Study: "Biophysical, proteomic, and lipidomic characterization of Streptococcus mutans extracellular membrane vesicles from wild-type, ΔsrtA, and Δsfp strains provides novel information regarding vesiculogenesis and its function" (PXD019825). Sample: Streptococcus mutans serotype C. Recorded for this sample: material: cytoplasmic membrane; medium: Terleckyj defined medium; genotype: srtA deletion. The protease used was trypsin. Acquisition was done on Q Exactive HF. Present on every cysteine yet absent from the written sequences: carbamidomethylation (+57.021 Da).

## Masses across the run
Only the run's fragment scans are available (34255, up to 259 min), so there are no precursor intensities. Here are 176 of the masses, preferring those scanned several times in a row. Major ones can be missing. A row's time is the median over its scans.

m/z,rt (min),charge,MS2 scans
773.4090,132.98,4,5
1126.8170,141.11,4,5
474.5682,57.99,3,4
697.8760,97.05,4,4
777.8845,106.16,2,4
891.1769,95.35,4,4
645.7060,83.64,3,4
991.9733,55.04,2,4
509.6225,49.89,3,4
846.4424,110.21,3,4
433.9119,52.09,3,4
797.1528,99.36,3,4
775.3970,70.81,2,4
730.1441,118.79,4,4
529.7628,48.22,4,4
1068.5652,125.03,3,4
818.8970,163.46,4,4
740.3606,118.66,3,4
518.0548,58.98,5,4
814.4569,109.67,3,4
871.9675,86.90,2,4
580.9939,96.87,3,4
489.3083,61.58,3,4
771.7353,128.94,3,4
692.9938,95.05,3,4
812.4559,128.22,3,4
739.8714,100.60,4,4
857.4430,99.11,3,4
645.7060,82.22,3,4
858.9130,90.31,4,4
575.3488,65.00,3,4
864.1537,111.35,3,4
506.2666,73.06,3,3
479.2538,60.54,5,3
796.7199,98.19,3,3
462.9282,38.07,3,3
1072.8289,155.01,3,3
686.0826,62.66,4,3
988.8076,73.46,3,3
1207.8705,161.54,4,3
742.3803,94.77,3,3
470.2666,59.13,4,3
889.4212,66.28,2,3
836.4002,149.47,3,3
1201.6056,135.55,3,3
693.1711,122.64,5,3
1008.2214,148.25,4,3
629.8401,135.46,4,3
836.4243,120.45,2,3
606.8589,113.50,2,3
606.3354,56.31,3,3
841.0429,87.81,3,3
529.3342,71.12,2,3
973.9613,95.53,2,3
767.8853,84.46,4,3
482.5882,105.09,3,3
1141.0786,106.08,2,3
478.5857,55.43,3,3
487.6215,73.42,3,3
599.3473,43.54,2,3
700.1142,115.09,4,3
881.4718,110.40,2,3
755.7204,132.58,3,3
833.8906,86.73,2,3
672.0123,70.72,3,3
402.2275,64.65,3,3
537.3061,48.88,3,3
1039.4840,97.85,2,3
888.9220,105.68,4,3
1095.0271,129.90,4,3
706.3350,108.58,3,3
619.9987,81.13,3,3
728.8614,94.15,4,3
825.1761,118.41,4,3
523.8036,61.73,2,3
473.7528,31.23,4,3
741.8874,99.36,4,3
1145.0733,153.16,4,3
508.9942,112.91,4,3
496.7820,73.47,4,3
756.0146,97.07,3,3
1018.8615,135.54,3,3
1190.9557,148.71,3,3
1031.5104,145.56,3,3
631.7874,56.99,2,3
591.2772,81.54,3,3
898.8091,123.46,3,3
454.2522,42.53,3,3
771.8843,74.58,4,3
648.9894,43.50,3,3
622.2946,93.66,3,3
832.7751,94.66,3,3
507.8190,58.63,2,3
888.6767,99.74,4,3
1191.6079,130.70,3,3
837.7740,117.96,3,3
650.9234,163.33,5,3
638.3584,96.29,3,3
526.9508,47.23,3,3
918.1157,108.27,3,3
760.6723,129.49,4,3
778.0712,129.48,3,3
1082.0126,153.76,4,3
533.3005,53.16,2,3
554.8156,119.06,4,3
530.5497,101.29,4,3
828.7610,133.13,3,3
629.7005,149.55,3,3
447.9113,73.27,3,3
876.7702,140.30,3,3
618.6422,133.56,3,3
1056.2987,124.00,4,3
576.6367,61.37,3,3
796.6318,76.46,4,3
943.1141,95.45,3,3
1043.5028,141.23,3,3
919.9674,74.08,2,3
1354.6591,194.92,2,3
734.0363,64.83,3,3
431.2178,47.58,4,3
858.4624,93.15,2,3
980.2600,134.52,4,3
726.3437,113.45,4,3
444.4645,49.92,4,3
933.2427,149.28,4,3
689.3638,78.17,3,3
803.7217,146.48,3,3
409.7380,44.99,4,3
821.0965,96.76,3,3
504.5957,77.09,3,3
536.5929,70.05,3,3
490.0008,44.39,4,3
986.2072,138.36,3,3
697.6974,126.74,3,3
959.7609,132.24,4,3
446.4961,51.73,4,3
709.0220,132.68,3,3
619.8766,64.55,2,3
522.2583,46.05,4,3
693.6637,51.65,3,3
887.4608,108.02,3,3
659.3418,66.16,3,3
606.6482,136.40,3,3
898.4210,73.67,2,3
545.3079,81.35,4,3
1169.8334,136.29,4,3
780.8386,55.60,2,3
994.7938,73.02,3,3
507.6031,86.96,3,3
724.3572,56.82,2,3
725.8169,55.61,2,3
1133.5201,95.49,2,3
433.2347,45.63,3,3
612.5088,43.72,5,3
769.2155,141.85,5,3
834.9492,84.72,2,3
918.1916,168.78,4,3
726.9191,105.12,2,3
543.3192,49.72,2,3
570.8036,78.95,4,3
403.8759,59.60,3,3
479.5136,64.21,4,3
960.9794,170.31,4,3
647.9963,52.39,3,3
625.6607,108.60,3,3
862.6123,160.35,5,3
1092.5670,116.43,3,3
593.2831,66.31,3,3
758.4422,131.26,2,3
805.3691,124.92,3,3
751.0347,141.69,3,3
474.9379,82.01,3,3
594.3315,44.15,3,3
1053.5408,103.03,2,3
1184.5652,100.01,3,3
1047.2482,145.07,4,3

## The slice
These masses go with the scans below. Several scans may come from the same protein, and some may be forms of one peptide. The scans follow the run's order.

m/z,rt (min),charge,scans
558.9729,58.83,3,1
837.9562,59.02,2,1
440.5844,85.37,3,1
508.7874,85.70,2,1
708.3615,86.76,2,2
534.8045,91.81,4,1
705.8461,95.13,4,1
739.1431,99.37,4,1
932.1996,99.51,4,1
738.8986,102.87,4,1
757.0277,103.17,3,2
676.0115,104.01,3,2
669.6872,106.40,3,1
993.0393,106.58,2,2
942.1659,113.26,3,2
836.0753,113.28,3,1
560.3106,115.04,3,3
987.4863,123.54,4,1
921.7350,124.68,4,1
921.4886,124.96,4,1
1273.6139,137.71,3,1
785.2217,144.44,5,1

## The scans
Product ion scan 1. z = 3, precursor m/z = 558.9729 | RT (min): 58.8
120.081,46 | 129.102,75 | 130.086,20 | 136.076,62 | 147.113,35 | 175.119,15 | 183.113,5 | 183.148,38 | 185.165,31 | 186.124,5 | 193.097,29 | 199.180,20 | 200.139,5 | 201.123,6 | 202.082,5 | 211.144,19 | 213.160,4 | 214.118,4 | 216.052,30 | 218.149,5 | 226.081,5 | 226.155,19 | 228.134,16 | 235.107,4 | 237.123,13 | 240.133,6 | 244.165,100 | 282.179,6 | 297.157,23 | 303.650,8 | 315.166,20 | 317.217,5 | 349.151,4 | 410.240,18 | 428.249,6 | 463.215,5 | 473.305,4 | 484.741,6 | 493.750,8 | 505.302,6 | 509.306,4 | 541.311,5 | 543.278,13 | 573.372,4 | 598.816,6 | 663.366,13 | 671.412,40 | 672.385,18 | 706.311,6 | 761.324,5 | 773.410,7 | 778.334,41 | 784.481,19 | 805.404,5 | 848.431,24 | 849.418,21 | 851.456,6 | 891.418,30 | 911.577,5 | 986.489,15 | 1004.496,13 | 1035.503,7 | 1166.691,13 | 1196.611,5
What each peak is: y1 = 147.11, y2 = 244.17, y6 = 671.41, y7 = 784.48, b3 = 349.15, b7 = 778.33, b8 = 891.42, b9 = 1004.50, y1-H2O = 129.10, y1-NH3 = 130.09, y2-H2O = 226.16, y9-NH3^2 = 505.30, b9-H2O = 986.49, b9-H2O^2 = 493.75, a2 = 193.10, internal-SI-H2O = 183.11, internal-IP-CO = 183.15, internal-KG = 186.12, internal-IN-CO = 200.14, internal-SI = 201.12, internal-NS = 202.08, internal-IP = 211.14, internal-IN = 228.13, internal-INS-H2O = 297.16, internal-INS = 315.17, internal-LINS = 428.25, immonium Y = 136.08
Leading candidate: GYQKGDEILINSIPK, probability 90%

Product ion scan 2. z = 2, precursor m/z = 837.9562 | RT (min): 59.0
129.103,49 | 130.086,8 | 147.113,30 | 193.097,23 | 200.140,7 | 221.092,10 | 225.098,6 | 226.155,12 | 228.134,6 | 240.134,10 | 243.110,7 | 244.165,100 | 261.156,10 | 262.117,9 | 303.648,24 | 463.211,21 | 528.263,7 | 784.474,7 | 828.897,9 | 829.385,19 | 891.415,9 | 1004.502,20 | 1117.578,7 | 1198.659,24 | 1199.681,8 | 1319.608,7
The same neutral mass as scan 1, at another charge and at about the same time. Recurring here: that scan's b8, b9, y1 and y2.
What each peak is: y1 = 147.11, y2 = 244.17, y11 = 1198.66, b2 = 221.09, b8 = 891.42, b9 = 1004.50, b10 = 1117.58, y1-H2O = 129.10, y1-NH3 = 130.09, y2-H2O = 226.16, a2 = 193.10, internal-IN-CO = 200.14, internal-IN = 228.13
Leading candidate: GYQKGDEILINSIPK, probability 99%

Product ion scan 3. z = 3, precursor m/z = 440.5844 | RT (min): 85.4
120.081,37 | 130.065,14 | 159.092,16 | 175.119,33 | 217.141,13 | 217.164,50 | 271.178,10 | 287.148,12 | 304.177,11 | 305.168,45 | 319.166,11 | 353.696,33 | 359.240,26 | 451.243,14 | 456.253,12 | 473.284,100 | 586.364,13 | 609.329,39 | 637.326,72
What each peak is: y1 = 175.12, y3 = 359.24, y4 = 473.28, y5 = 586.36, b2 = 304.18, b3 = 451.24, b4 = 637.33, b4^2 = 319.17, y2-NH3 = 271.18, y4-NH3 = 456.25, b2-NH3 = 287.15, a4 = 609.33, immonium F = 120.08, immonium W = 159.09
Leading candidate: FRFWPLNAIR, probability 99%

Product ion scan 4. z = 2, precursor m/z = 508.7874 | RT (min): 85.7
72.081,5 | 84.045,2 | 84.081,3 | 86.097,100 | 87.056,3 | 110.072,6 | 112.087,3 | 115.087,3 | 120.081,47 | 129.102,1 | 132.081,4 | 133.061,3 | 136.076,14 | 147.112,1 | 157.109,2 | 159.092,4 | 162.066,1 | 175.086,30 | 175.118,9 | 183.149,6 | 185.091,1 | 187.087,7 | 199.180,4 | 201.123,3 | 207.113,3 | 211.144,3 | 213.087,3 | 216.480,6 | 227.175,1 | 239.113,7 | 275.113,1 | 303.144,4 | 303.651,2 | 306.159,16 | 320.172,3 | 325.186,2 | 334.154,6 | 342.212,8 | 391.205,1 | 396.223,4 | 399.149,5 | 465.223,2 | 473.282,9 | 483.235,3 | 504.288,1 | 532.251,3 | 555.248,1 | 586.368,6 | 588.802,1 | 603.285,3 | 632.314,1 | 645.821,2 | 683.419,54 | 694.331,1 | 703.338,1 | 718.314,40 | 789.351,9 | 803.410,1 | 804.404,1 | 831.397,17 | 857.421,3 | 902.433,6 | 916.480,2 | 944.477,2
Relative to scan 3, this peptide measures about 303.17 Da lighter. The peaks in common include scan 3's y1, y4 and y5. Shifted by that mass: that scan's b4 to 334.15 (b2 here).
What each peak is: y1 = 175.12, y4 = 473.28, y5 = 586.37, y6 = 683.42, y6^2 = 342.21, b2 = 334.15, y1-H2O = 157.11, a2 = 306.16, internal-PL-CO = 183.15, internal-PL = 211.14, internal-PLN = 325.19, internal-PLNA = 396.22, immonium L/I = 86.10, immonium N = 87.06, immonium R-NH3 = 112.09, immonium F = 120.08, immonium W = 159.09
Leading candidate: FWPLNAIR, probability 90%

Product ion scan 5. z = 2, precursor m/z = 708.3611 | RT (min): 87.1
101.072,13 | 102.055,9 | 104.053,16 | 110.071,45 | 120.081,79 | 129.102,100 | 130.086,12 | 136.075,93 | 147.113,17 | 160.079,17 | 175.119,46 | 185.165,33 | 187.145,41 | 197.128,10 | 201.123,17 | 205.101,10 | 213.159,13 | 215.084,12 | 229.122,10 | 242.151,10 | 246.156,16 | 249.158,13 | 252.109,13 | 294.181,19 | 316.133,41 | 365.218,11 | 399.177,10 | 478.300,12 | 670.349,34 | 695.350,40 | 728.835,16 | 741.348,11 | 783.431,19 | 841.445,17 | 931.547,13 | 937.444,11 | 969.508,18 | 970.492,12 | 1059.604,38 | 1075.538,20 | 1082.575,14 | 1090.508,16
What each peak is: y1 = 147.11, y2 = 294.18, y3 = 365.22, y4 = 478.30, y7 = 841.45, y8 = 969.51, y9 = 1082.58, y1-H2O = 129.10, y1-NH3 = 130.09, b2-H2O = 215.08, b3-H2O = 316.13, a2 = 205.10, immonium Q = 101.07, immonium E = 102.06, immonium M = 104.05, immonium F = 120.08, immonium Y = 136.08
Leading candidate: MTTLQEAYLAFK, probability 90%
Probably co-isolated: RGDILDIYEINQPYPYR, 3+, precursor 709.03. Ions: y1 = 175.12, b6 = 670.35, y5 = 695.35, b7 = 783.43, b9 = 1075.54

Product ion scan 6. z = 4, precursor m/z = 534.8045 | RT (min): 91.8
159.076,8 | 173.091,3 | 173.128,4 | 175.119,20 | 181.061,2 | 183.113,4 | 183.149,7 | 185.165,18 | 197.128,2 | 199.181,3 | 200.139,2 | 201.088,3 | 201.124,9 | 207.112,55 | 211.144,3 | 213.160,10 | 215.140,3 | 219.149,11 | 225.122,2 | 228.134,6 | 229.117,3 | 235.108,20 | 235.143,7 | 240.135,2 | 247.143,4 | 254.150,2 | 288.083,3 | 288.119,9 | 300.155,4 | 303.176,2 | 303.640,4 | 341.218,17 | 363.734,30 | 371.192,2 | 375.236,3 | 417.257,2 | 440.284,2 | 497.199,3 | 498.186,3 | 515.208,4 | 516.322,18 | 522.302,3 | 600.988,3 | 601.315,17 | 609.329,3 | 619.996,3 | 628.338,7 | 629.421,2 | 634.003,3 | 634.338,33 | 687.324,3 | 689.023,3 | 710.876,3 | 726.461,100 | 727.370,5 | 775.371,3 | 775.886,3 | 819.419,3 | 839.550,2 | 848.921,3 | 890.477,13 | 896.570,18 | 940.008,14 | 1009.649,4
What each peak is: y1 = 175.12, y3 = 417.26, y4 = 516.32, y6 = 726.46, y6^2 = 363.73, y7 = 839.55, y8 = 896.57, y9 = 1009.65, b2 = 213.16, b3 = 341.22, b4 = 440.28, b7 = 727.37, a2 = 185.17, internal-SA = 159.08, internal-AE-CO = 173.09, internal-IS-CO = 173.13, internal-IS-H2O = 183.11, internal-IP-CO = 183.15, internal-VQ-CO = 200.14, internal-AE = 201.09, internal-IS = 201.12, internal-IP = 211.14, internal-VQ = 228.13, internal-DI = 229.12, internal-GDD = 288.08, internal-SAE = 288.12, internal-ELG = 300.16, internal-AELG = 371.19
Leading candidate: LVQVGDDISAELGIPIVNKR, probability 99%

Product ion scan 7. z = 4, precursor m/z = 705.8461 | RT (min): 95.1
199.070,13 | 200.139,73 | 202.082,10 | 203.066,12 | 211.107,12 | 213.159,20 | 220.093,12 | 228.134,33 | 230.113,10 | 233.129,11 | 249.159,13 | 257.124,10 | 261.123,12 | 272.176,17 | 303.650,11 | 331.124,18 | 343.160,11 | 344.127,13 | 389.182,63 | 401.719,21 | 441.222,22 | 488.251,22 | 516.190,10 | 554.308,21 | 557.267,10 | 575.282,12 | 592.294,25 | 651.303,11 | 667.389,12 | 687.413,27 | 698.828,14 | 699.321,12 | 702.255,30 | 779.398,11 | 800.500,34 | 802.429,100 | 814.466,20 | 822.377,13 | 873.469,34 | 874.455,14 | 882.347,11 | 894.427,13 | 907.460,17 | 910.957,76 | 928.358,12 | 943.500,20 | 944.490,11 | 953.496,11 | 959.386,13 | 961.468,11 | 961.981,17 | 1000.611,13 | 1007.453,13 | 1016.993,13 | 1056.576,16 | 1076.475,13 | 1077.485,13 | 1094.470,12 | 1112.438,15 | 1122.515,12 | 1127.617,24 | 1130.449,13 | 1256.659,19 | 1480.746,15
What each peak is: y3 = 441.22, y4 = 554.31, y5 = 667.39, y6 = 814.47, y7 = 943.50, y8 = 1056.58, y9 = 1127.62, y10 = 1256.66, y12 = 1480.75, y14^3 = 575.28, y15^2 = 910.96, y16^2 = 961.47, b2 = 228.13, b3 = 343.16, b20^2 = 1077.49, y17-NH3^2 = 1016.99, b2-NH3 = 211.11, a2 = 200.14, internal-TAG = 230.11, internal-GAQ = 257.12
Leading candidate: NLDTAGAQQTPGWSHEALEFLIHER, probability 99%
Probably co-isolated: WGDPMDPETTLAPLSSAEAK, 3+, precursor 706.00. Ions: y6 = 592.29, b6 = 702.26, y8 = 802.43, y9 = 873.47, b10 = 1130.45

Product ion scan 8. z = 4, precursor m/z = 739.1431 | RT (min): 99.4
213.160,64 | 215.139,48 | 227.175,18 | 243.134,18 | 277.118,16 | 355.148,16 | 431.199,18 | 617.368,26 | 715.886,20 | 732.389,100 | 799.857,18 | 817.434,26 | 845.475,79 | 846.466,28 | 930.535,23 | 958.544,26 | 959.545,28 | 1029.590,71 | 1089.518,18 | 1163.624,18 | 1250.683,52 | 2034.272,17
What each peak is: y5 = 617.37, y6 = 732.39, y7 = 845.48, y8 = 958.54, y9 = 1029.59, b2 = 213.16, internal-TI = 215.14, internal-LL = 227.18, internal-LE = 243.13, internal-EMGL = 431.20, y8 iso1 = 959.55
Leading candidate: VLEEMGLETIGTHGTTAALALLN(deam)DQVKK, probability 55%; anything else, probability 45%

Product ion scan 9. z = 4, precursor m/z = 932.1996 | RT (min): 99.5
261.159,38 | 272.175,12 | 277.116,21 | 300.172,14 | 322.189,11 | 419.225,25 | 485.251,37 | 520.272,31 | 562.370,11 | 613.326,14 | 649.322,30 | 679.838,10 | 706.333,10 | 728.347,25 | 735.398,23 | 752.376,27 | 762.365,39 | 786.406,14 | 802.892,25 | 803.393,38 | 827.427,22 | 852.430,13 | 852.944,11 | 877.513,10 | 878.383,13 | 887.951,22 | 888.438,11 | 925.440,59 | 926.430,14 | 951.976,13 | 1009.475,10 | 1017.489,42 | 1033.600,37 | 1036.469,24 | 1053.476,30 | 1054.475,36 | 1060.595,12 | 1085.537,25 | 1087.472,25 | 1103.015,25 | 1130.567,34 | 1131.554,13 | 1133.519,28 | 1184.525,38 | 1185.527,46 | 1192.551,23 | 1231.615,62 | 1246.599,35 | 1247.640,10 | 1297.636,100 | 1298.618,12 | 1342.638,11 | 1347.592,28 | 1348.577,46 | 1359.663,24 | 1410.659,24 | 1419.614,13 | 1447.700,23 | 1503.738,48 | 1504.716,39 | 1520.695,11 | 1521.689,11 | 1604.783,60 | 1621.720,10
What each peak is: no ion series assigned
Leading candidate: unassigned

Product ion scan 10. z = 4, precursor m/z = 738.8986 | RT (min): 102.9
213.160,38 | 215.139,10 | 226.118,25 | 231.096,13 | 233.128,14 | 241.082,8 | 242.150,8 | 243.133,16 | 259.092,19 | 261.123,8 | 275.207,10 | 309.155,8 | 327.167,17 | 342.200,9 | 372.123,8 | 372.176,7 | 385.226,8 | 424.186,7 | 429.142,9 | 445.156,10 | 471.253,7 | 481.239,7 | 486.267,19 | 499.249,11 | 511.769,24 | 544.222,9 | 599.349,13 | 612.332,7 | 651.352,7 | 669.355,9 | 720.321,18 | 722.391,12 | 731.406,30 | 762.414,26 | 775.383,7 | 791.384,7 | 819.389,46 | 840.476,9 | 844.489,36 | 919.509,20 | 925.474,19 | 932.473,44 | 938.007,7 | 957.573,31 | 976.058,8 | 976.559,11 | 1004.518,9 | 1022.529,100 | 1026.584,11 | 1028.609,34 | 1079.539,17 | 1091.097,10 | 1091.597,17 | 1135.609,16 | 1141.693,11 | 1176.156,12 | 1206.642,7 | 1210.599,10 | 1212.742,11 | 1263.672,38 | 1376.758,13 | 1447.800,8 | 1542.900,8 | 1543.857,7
What each peak is: y2 = 275.21, y6 = 731.41, y7 = 844.49, y8 = 957.57, y9 = 1028.61, y10 = 1141.69, y11 = 1212.74, y15 = 1542.90, y16^2 = 840.48, y18^2 = 919.51, y19^2 = 976.06, y20^2 = 1026.58, y21^2 = 1091.10, y23^2 = 1176.16, b2 = 213.16, b3 = 342.20, y5-H2O = 599.35, internal-LEE = 372.18, internal-DQVK = 471.25, y19^2 iso1 = 976.56, y21^2 iso1 = 1091.60
Leading candidate: VLEEMGLETIGTHGTTAALALLNDQVKK, probability 99%
Probably co-isolated: FKDEEAVIFPQTTAIGALPYYITHTK, 4+, precursor 739.14. Ions: y4 = 486.27, b6 = 720.32, y6 = 762.41, b7 = 819.39, y7 = 925.47, b8 = 932.47, y8 = 1022.53, b9 = 1079.54, y9 = 1135.61, y11 = 1263.67, y12 = 1376.76, y13 = 1447.80

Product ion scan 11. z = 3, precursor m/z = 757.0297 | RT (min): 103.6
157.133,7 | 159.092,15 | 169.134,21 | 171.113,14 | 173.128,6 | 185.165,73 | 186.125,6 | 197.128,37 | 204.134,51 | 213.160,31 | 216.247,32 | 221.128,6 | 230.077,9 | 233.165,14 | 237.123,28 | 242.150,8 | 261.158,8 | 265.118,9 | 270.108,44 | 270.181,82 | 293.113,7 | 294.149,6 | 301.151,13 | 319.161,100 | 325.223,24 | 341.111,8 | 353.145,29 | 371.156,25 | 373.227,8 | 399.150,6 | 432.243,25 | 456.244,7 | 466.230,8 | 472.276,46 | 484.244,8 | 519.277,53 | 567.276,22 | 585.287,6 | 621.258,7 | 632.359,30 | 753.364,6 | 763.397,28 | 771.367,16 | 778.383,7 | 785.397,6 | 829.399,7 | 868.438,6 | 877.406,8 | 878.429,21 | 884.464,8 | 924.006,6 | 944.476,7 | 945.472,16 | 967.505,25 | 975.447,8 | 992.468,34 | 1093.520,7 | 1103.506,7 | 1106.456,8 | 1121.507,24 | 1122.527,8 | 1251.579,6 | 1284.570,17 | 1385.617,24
What each peak is: y2 = 204.13, y3 = 319.16, y4 = 432.24, y5 = 519.28, y6 = 632.36, y7 = 763.40, y8 = 878.43, y9 = 992.47, y10 = 1121.51, y11 = 1284.57, y12 = 1385.62, b2 = 213.16, b3 = 270.18, b8 = 771.37, b9 = 884.46, y2-H2O = 186.13, y3-H2O = 301.15, y9-NH3 = 975.45, y10-H2O = 1103.51, y16-H2O^2 = 877.41, b8-H2O = 753.36, b10-H2O = 967.51, a2 = 185.17, internal-IG = 171.11, internal-ND = 230.08, internal-TY-CO = 237.12, internal-TY = 265.12, internal-PGD = 270.11, internal-YE = 293.11, internal-PGDT = 371.16, internal-PGDTIT = 585.29
Leading candidate: VIGMPGDTITYENDMLSIN(deam)GK, probability 99%

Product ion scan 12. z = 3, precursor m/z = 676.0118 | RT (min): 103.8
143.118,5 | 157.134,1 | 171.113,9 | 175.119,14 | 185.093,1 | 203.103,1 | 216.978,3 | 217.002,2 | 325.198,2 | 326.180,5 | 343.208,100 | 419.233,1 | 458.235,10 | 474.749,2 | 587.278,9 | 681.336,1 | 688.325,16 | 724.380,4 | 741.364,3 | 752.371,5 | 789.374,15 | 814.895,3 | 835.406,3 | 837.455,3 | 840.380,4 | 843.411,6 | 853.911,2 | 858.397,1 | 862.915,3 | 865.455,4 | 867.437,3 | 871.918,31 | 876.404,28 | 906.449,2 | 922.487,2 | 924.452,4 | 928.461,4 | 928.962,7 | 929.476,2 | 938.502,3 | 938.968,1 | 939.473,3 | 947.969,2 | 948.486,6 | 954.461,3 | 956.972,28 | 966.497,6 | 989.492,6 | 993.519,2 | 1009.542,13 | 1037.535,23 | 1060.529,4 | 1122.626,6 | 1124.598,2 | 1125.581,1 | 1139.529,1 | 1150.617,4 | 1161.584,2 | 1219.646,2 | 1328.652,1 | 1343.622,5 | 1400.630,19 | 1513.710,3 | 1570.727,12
What each peak is: y1 = 175.12, y6 = 752.37, y7 = 865.46, y8 = 966.50, b2 = 185.09, b9 = 1060.53, b10 = 1161.58, y8-H2O = 948.49, y8-H2O^2 = 474.75, b15-NH3^2 = 867.44
Leading candidate: SPIYTDNRITLSYPETR, probability 90%

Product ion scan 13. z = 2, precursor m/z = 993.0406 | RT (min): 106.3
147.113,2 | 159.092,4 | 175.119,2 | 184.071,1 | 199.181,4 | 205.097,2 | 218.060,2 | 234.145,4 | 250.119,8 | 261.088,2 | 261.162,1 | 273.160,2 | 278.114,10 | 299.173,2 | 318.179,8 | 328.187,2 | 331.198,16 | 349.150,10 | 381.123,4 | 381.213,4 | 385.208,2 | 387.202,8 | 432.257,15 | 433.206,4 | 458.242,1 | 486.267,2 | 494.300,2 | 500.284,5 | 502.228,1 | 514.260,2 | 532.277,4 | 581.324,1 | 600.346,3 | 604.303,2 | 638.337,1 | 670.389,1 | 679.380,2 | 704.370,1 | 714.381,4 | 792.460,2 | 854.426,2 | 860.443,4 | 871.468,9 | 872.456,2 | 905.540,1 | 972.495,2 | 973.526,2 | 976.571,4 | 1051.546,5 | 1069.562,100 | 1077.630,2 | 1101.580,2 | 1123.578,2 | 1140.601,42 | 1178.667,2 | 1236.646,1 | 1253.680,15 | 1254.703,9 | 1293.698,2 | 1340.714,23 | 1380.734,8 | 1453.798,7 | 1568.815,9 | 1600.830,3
What each peak is: y1 = 175.12, y4 = 432.26, y6 = 604.30, y9 = 871.47, y10 = 972.50, y11 = 1069.56, y12 = 1140.60, y13 = 1253.68, y14 = 1340.71, y15 = 1453.80, y16 = 1568.82, b2 = 205.10, b3 = 318.18, b5 = 532.28, y9-NH3 = 854.43, y11-H2O = 1051.55, y12-NH3 = 1123.58, y13-NH3 = 1236.65, b5-H2O = 514.26, b7-H2O = 714.38, internal-IVD = 328.19, internal-GIVD = 385.21
Leading candidate: FGIVDLSLAPTPAVGDSVAR, probability 99%

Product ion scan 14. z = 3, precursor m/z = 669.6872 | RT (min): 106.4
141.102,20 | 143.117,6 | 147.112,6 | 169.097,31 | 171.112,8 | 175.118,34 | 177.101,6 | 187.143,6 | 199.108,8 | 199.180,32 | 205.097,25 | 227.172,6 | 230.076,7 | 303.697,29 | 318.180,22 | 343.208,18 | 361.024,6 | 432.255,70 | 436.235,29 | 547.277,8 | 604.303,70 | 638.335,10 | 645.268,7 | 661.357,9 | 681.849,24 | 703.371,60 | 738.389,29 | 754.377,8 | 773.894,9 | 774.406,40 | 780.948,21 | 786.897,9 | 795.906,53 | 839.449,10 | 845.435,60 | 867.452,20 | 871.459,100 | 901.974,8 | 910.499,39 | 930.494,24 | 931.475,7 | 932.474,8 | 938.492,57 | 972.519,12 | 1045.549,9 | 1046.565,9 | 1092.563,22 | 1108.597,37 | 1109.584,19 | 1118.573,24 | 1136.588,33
What each peak is: no ion series assigned
Leading candidate: no confident match

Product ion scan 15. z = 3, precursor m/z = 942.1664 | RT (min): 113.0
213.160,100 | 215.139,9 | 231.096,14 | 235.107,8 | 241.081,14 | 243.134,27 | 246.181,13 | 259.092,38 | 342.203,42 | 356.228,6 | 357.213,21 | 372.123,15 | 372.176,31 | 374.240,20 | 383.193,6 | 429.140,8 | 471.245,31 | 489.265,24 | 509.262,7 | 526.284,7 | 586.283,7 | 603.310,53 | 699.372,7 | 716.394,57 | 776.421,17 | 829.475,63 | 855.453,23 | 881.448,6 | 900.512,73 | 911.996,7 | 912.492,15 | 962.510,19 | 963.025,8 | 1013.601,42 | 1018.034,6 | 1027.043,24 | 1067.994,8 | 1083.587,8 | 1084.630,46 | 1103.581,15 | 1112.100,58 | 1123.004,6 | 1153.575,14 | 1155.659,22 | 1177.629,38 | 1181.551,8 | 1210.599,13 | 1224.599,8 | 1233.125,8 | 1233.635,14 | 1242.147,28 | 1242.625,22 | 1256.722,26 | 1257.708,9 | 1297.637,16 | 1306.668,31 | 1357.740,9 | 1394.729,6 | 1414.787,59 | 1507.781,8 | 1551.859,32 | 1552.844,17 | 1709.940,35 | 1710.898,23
Relative to scan 10, this peptide measures about 128.09 Da lighter. The peaks in common include scan 10's b2 and b3. Moved by the same mass: that scan's y6 to 603.31 (y5 here), y7 to 716.39 (y6 here), y8 to 829.48 (y7 here), y9 to 900.51 (y8 here), y10 to 1013.60 (y9 here).
What each peak is: y2 = 246.18, y3 = 374.24, y4 = 489.27, y5 = 603.31, y6 = 716.39, y7 = 829.48, y8 = 900.51, y9 = 1013.60, y10 = 1084.63, y11 = 1155.66, y12 = 1256.72, y14 = 1414.79, y15 = 1551.86, y15^2 = 776.42, y17 = 1709.94, y17^2 = 855.45, y18^2 = 912.00, y19^2 = 962.51, y20^2 = 1027.04, y21^2 = 1083.59, y22^2 = 1112.10, y23^2 = 1177.63, y24^2 = 1242.15, y25^2 = 1306.67, b2 = 213.16, b3 = 342.20, b4 = 471.25, y3-H2O = 356.23, y3-NH3 = 357.21, y5-NH3 = 586.28, y6-NH3 = 699.37, y20-H2O^2 = 1018.03, y22-NH3^2 = 1103.58, y24-H2O^2 = 1233.13, y24-NH3^2 = 1233.64, y25-H2O^2 = 1297.64, internal-TI = 215.14, internal-ET = 231.10, internal-EE-H2O = 241.08, internal-LE = 243.13, internal-EE = 259.09, internal-LEE = 372.18
Leading candidate: VLEEMGLETIGTHGTTAALALLNDQVK, probability 99%

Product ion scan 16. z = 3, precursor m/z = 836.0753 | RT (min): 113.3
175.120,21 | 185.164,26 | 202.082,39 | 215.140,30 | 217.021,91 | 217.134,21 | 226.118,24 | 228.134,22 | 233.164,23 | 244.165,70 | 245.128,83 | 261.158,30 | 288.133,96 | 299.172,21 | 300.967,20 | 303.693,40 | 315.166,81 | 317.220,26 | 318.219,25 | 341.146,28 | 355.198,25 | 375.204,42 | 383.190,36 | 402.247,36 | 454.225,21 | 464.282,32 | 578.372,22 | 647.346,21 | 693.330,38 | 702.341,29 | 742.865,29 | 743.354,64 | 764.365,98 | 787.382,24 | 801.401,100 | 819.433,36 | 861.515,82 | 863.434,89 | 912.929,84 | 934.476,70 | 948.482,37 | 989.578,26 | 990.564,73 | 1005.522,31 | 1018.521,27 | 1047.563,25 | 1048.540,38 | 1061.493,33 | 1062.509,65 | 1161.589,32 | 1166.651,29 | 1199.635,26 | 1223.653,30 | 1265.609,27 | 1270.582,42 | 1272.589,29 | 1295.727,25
What each peak is: no ion series assigned
Leading candidate: unidentified

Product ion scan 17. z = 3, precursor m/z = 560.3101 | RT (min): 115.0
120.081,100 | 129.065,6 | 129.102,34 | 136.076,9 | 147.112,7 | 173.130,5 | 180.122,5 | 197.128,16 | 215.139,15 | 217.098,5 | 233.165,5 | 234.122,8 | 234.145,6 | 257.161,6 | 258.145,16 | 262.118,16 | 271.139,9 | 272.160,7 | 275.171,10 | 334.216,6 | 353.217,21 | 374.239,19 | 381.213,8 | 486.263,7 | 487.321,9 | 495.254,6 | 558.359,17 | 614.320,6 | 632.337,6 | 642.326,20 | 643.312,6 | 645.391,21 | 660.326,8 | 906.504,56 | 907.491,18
What each peak is: y1 = 147.11, y2 = 275.17, y3 = 374.24, y4 = 487.32, y5 = 558.36, y6 = 645.39, y9 = 906.50, b6 = 660.33, y1-H2O = 129.10, y2-H2O = 257.16, y2-NH3 = 258.15, y12-NH3^2 = 632.34, b4-H2O = 381.21, b5-H2O = 495.25, b6-H2O = 642.33, b6-NH3 = 643.31, a2 = 215.14, a3 = 272.16, internal-NF-CO = 234.12, internal-NF = 262.12, internal-GVN = 271.14, immonium F = 120.08
Leading candidate: EIGVNFIGGFSALVQK, probability 99%

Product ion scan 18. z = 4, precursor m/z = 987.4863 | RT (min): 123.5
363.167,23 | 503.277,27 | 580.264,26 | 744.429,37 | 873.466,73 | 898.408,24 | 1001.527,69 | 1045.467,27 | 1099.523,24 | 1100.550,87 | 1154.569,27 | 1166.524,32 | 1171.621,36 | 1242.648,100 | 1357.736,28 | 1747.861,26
What each peak is: y4 = 503.28, y7 = 744.43, y8 = 873.47, y9 = 1001.53, y11 = 1171.62, y12 = 1242.65, y21^2 = 1100.55, b12^2 = 580.26, b18 = 1747.86, internal-SGAF = 363.17
Leading candidate: KGGVMACNQVGGLSGAFIPVSEDEGMIAAVQEGALNLEK, probability 60%; anything else, probability 40%

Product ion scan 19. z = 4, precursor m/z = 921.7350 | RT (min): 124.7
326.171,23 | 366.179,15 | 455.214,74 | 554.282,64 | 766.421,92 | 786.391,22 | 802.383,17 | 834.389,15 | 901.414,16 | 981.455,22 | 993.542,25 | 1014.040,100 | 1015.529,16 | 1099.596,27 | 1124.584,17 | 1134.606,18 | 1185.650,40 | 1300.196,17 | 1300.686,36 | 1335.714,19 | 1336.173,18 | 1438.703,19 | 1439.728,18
What each peak is: no ion series assigned
Leading candidate: none found

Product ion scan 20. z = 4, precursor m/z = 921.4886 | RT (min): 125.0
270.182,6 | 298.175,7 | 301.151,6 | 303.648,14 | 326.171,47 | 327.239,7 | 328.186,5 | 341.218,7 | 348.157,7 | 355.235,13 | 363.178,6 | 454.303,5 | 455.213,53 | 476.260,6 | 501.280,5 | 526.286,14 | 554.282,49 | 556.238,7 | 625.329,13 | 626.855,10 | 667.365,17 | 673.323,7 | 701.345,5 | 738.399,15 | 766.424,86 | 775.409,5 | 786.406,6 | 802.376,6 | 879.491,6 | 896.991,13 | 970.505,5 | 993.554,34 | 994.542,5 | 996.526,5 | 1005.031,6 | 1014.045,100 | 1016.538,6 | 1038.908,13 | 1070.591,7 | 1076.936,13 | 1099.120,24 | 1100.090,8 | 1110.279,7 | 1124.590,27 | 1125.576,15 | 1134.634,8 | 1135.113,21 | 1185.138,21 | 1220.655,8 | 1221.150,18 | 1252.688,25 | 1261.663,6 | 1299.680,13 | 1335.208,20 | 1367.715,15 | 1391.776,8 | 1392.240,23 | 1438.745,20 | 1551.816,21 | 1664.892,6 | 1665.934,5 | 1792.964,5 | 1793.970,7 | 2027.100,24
What each peak is: y6 = 766.42, y8 = 993.55, y9 = 1124.59, y10 = 1252.69, y10^2 = 626.86, y11 = 1367.72, y12 = 1438.75, y13 = 1551.82, y14 = 1664.89, y16 = 1792.96, y16^2 = 896.99, y18 = 2027.10, y18^2 = 1014.05, y19^2 = 1070.59, y20^2 = 1099.12, y21^2 = 1134.63, y22^2 = 1185.14, y23^2 = 1220.66, y25^2 = 1299.68, y26^2 = 1335.21, y27^2 = 1391.78, b3 = 348.16, b6 = 673.32, b7 = 802.38, y9-NH3^2 = 554.28, y18-H2O^2 = 1005.03, b5-H2O = 556.24, internal-AGTA = 301.15, internal-PEV = 326.17, internal-VEV = 328.19, internal-VIAG = 341.22, internal-GAII = 355.24, internal-PHGA = 363.18, internal-PEVE = 455.21, internal-PHGAI = 476.26, internal-PEVEVI = 667.37, y23^2 iso1 = 1221.15, y16 iso1 = 1793.97
Leading candidate: EAFPEVEVIAGTATAGIPHGAIIADKMNLPFAYIR, probability 99%

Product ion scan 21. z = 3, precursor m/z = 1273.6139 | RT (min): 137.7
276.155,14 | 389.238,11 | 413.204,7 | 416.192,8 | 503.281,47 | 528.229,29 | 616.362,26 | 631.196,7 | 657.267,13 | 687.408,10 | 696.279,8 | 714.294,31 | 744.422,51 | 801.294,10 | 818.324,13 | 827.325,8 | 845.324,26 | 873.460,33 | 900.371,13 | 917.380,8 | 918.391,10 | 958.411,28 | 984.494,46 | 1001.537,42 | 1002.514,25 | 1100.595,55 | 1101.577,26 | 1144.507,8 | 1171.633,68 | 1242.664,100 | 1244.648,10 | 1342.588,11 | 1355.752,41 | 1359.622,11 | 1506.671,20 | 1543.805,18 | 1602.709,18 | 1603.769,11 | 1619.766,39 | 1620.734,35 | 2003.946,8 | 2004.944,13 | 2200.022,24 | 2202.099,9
What each peak is: y2 = 276.16, y3 = 389.24, y4 = 503.28, y5 = 616.36, y6 = 687.41, y7 = 744.42, y8 = 873.46, y9 = 1001.54, y10 = 1100.60, y11 = 1171.63, y12 = 1242.66, y13 = 1355.75, y15 = 1543.81, y19 = 2003.95, b5 = 416.19, b8 = 818.32, b9 = 917.38, b12 = 1144.51, b15 = 1359.62, b16 = 1506.67, b17 = 1619.77, y9-NH3 = 984.49, b8-NH3 = 801.29, b9-NH3 = 900.37, b15-NH3 = 1342.59, b17-NH3 = 1602.71, internal-PVSE = 413.20, internal-PVSED = 528.23, internal-PVSEDE = 657.27, y19 iso1 = 2004.94
Leading candidate: GGVMACNQVGGLSGAFIPVSEDEGMIAAVQEGALNLEK, probability 99%

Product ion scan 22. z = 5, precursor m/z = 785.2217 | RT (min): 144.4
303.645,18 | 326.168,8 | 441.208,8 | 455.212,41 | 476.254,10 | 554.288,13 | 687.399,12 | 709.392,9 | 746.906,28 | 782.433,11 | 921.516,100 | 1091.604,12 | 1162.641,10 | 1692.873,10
What each peak is: y7 = 687.40, y9 = 921.52, y11 = 1091.60, y12 = 1162.64, y16^2 = 746.91, y17^2 = 782.43, b15 = 1692.87, y15-H2O^2 = 709.39, b5-NH3 = 554.29, internal-PEV = 326.17, internal-PEVE = 455.21
Leading candidate: TLIENGFVETIKEAFPEVEVIAGTATAGIPHGAIIADK, probability 60%; anything else, probability 40%

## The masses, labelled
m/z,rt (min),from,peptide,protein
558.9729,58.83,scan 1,GYQKGDEILINSIPK,SMU_73
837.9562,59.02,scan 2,GYQKGDEILINSIPK,SMU_73
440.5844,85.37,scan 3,FRFWPLNAIR,lepB
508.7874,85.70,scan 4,FWPLNAIR,lepB
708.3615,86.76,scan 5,MTTLQEAYLAFK,Cyclase (Q8DTY8)
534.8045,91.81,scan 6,LVQVGDDISAELGIPIVNKR,SMU_73
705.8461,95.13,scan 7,NLDTAGAQQTPGWSHEALEFLIHER,Cyclase (Q8DTY8)
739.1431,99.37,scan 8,VLEEMGLETIGTHGTTAALALLN(deam)DQVKK (uncertain),"SMU_73, if the peptide is right"
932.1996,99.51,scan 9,unlabelled,-
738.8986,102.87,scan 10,VLEEMGLETIGTHGTTAALALLNDQVKK,SMU_73
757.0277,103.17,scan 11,VIGMPGDTITYENDMLSIN(deam)GK,lepB
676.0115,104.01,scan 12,SPIYTDNRITLSYPETR,pyrE
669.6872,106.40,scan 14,unlabelled,-
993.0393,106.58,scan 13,FGIVDLSLAPTPAVGDSVAR,SMU_73
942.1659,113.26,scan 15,VLEEMGLETIGTHGTTAALALLNDQVK,SMU_73
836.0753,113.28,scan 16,unlabelled,-
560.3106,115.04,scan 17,EIGVNFIGGFSALVQK,SMU_73
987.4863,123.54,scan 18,KGGVMACNQVGGLSGAFIPVSEDEGMIAAVQEGALNLEK (uncertain),"SMU_73, if the peptide is right"
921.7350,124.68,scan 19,unlabelled,-
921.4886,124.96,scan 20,EAFPEVEVIAGTATAGIPHGAIIADKMNLPFAYIR,pyrE
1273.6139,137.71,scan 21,GGVMACNQVGGLSGAFIPVSEDEGMIAAVQEGALNLEK,SMU_73
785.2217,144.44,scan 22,TLIENGFVETIKEAFPEVEVIAGTATAGIPHGAIIADK (uncertain),"pyrE, if the peptide is right"

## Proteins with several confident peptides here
- Scans 1, 2, 6, 10, 13, 15, 17 and 21: 7 peptides of UPF0210 protein SMU_73 (SMU_73, Q8DWH7). These scans cover residues 55-74, 105-135 and 264-349 of its 445 residues. Scans 8 and 18 may belong here too.
- Scans 3, 4 and 11: 3 peptides of Signal peptidase I (lepB, A0AAX1K2A8). These scans cover residues 73-93 and 181-190 of its 195 residues.
- Scans 5 and 7: 2 peptides of Cyclase (SMU_1172c, Q8DTY8). These scans cover residues 1-12 and 144-168 of its 246 residues.
- Scans 12 and 20: 2 peptides of Orotate phosphoribosyltransferase (pyrE, Q8DTV2). These scans cover residues 33-49 and 62-96 of its 209 residues. Scan 22 may belong here too.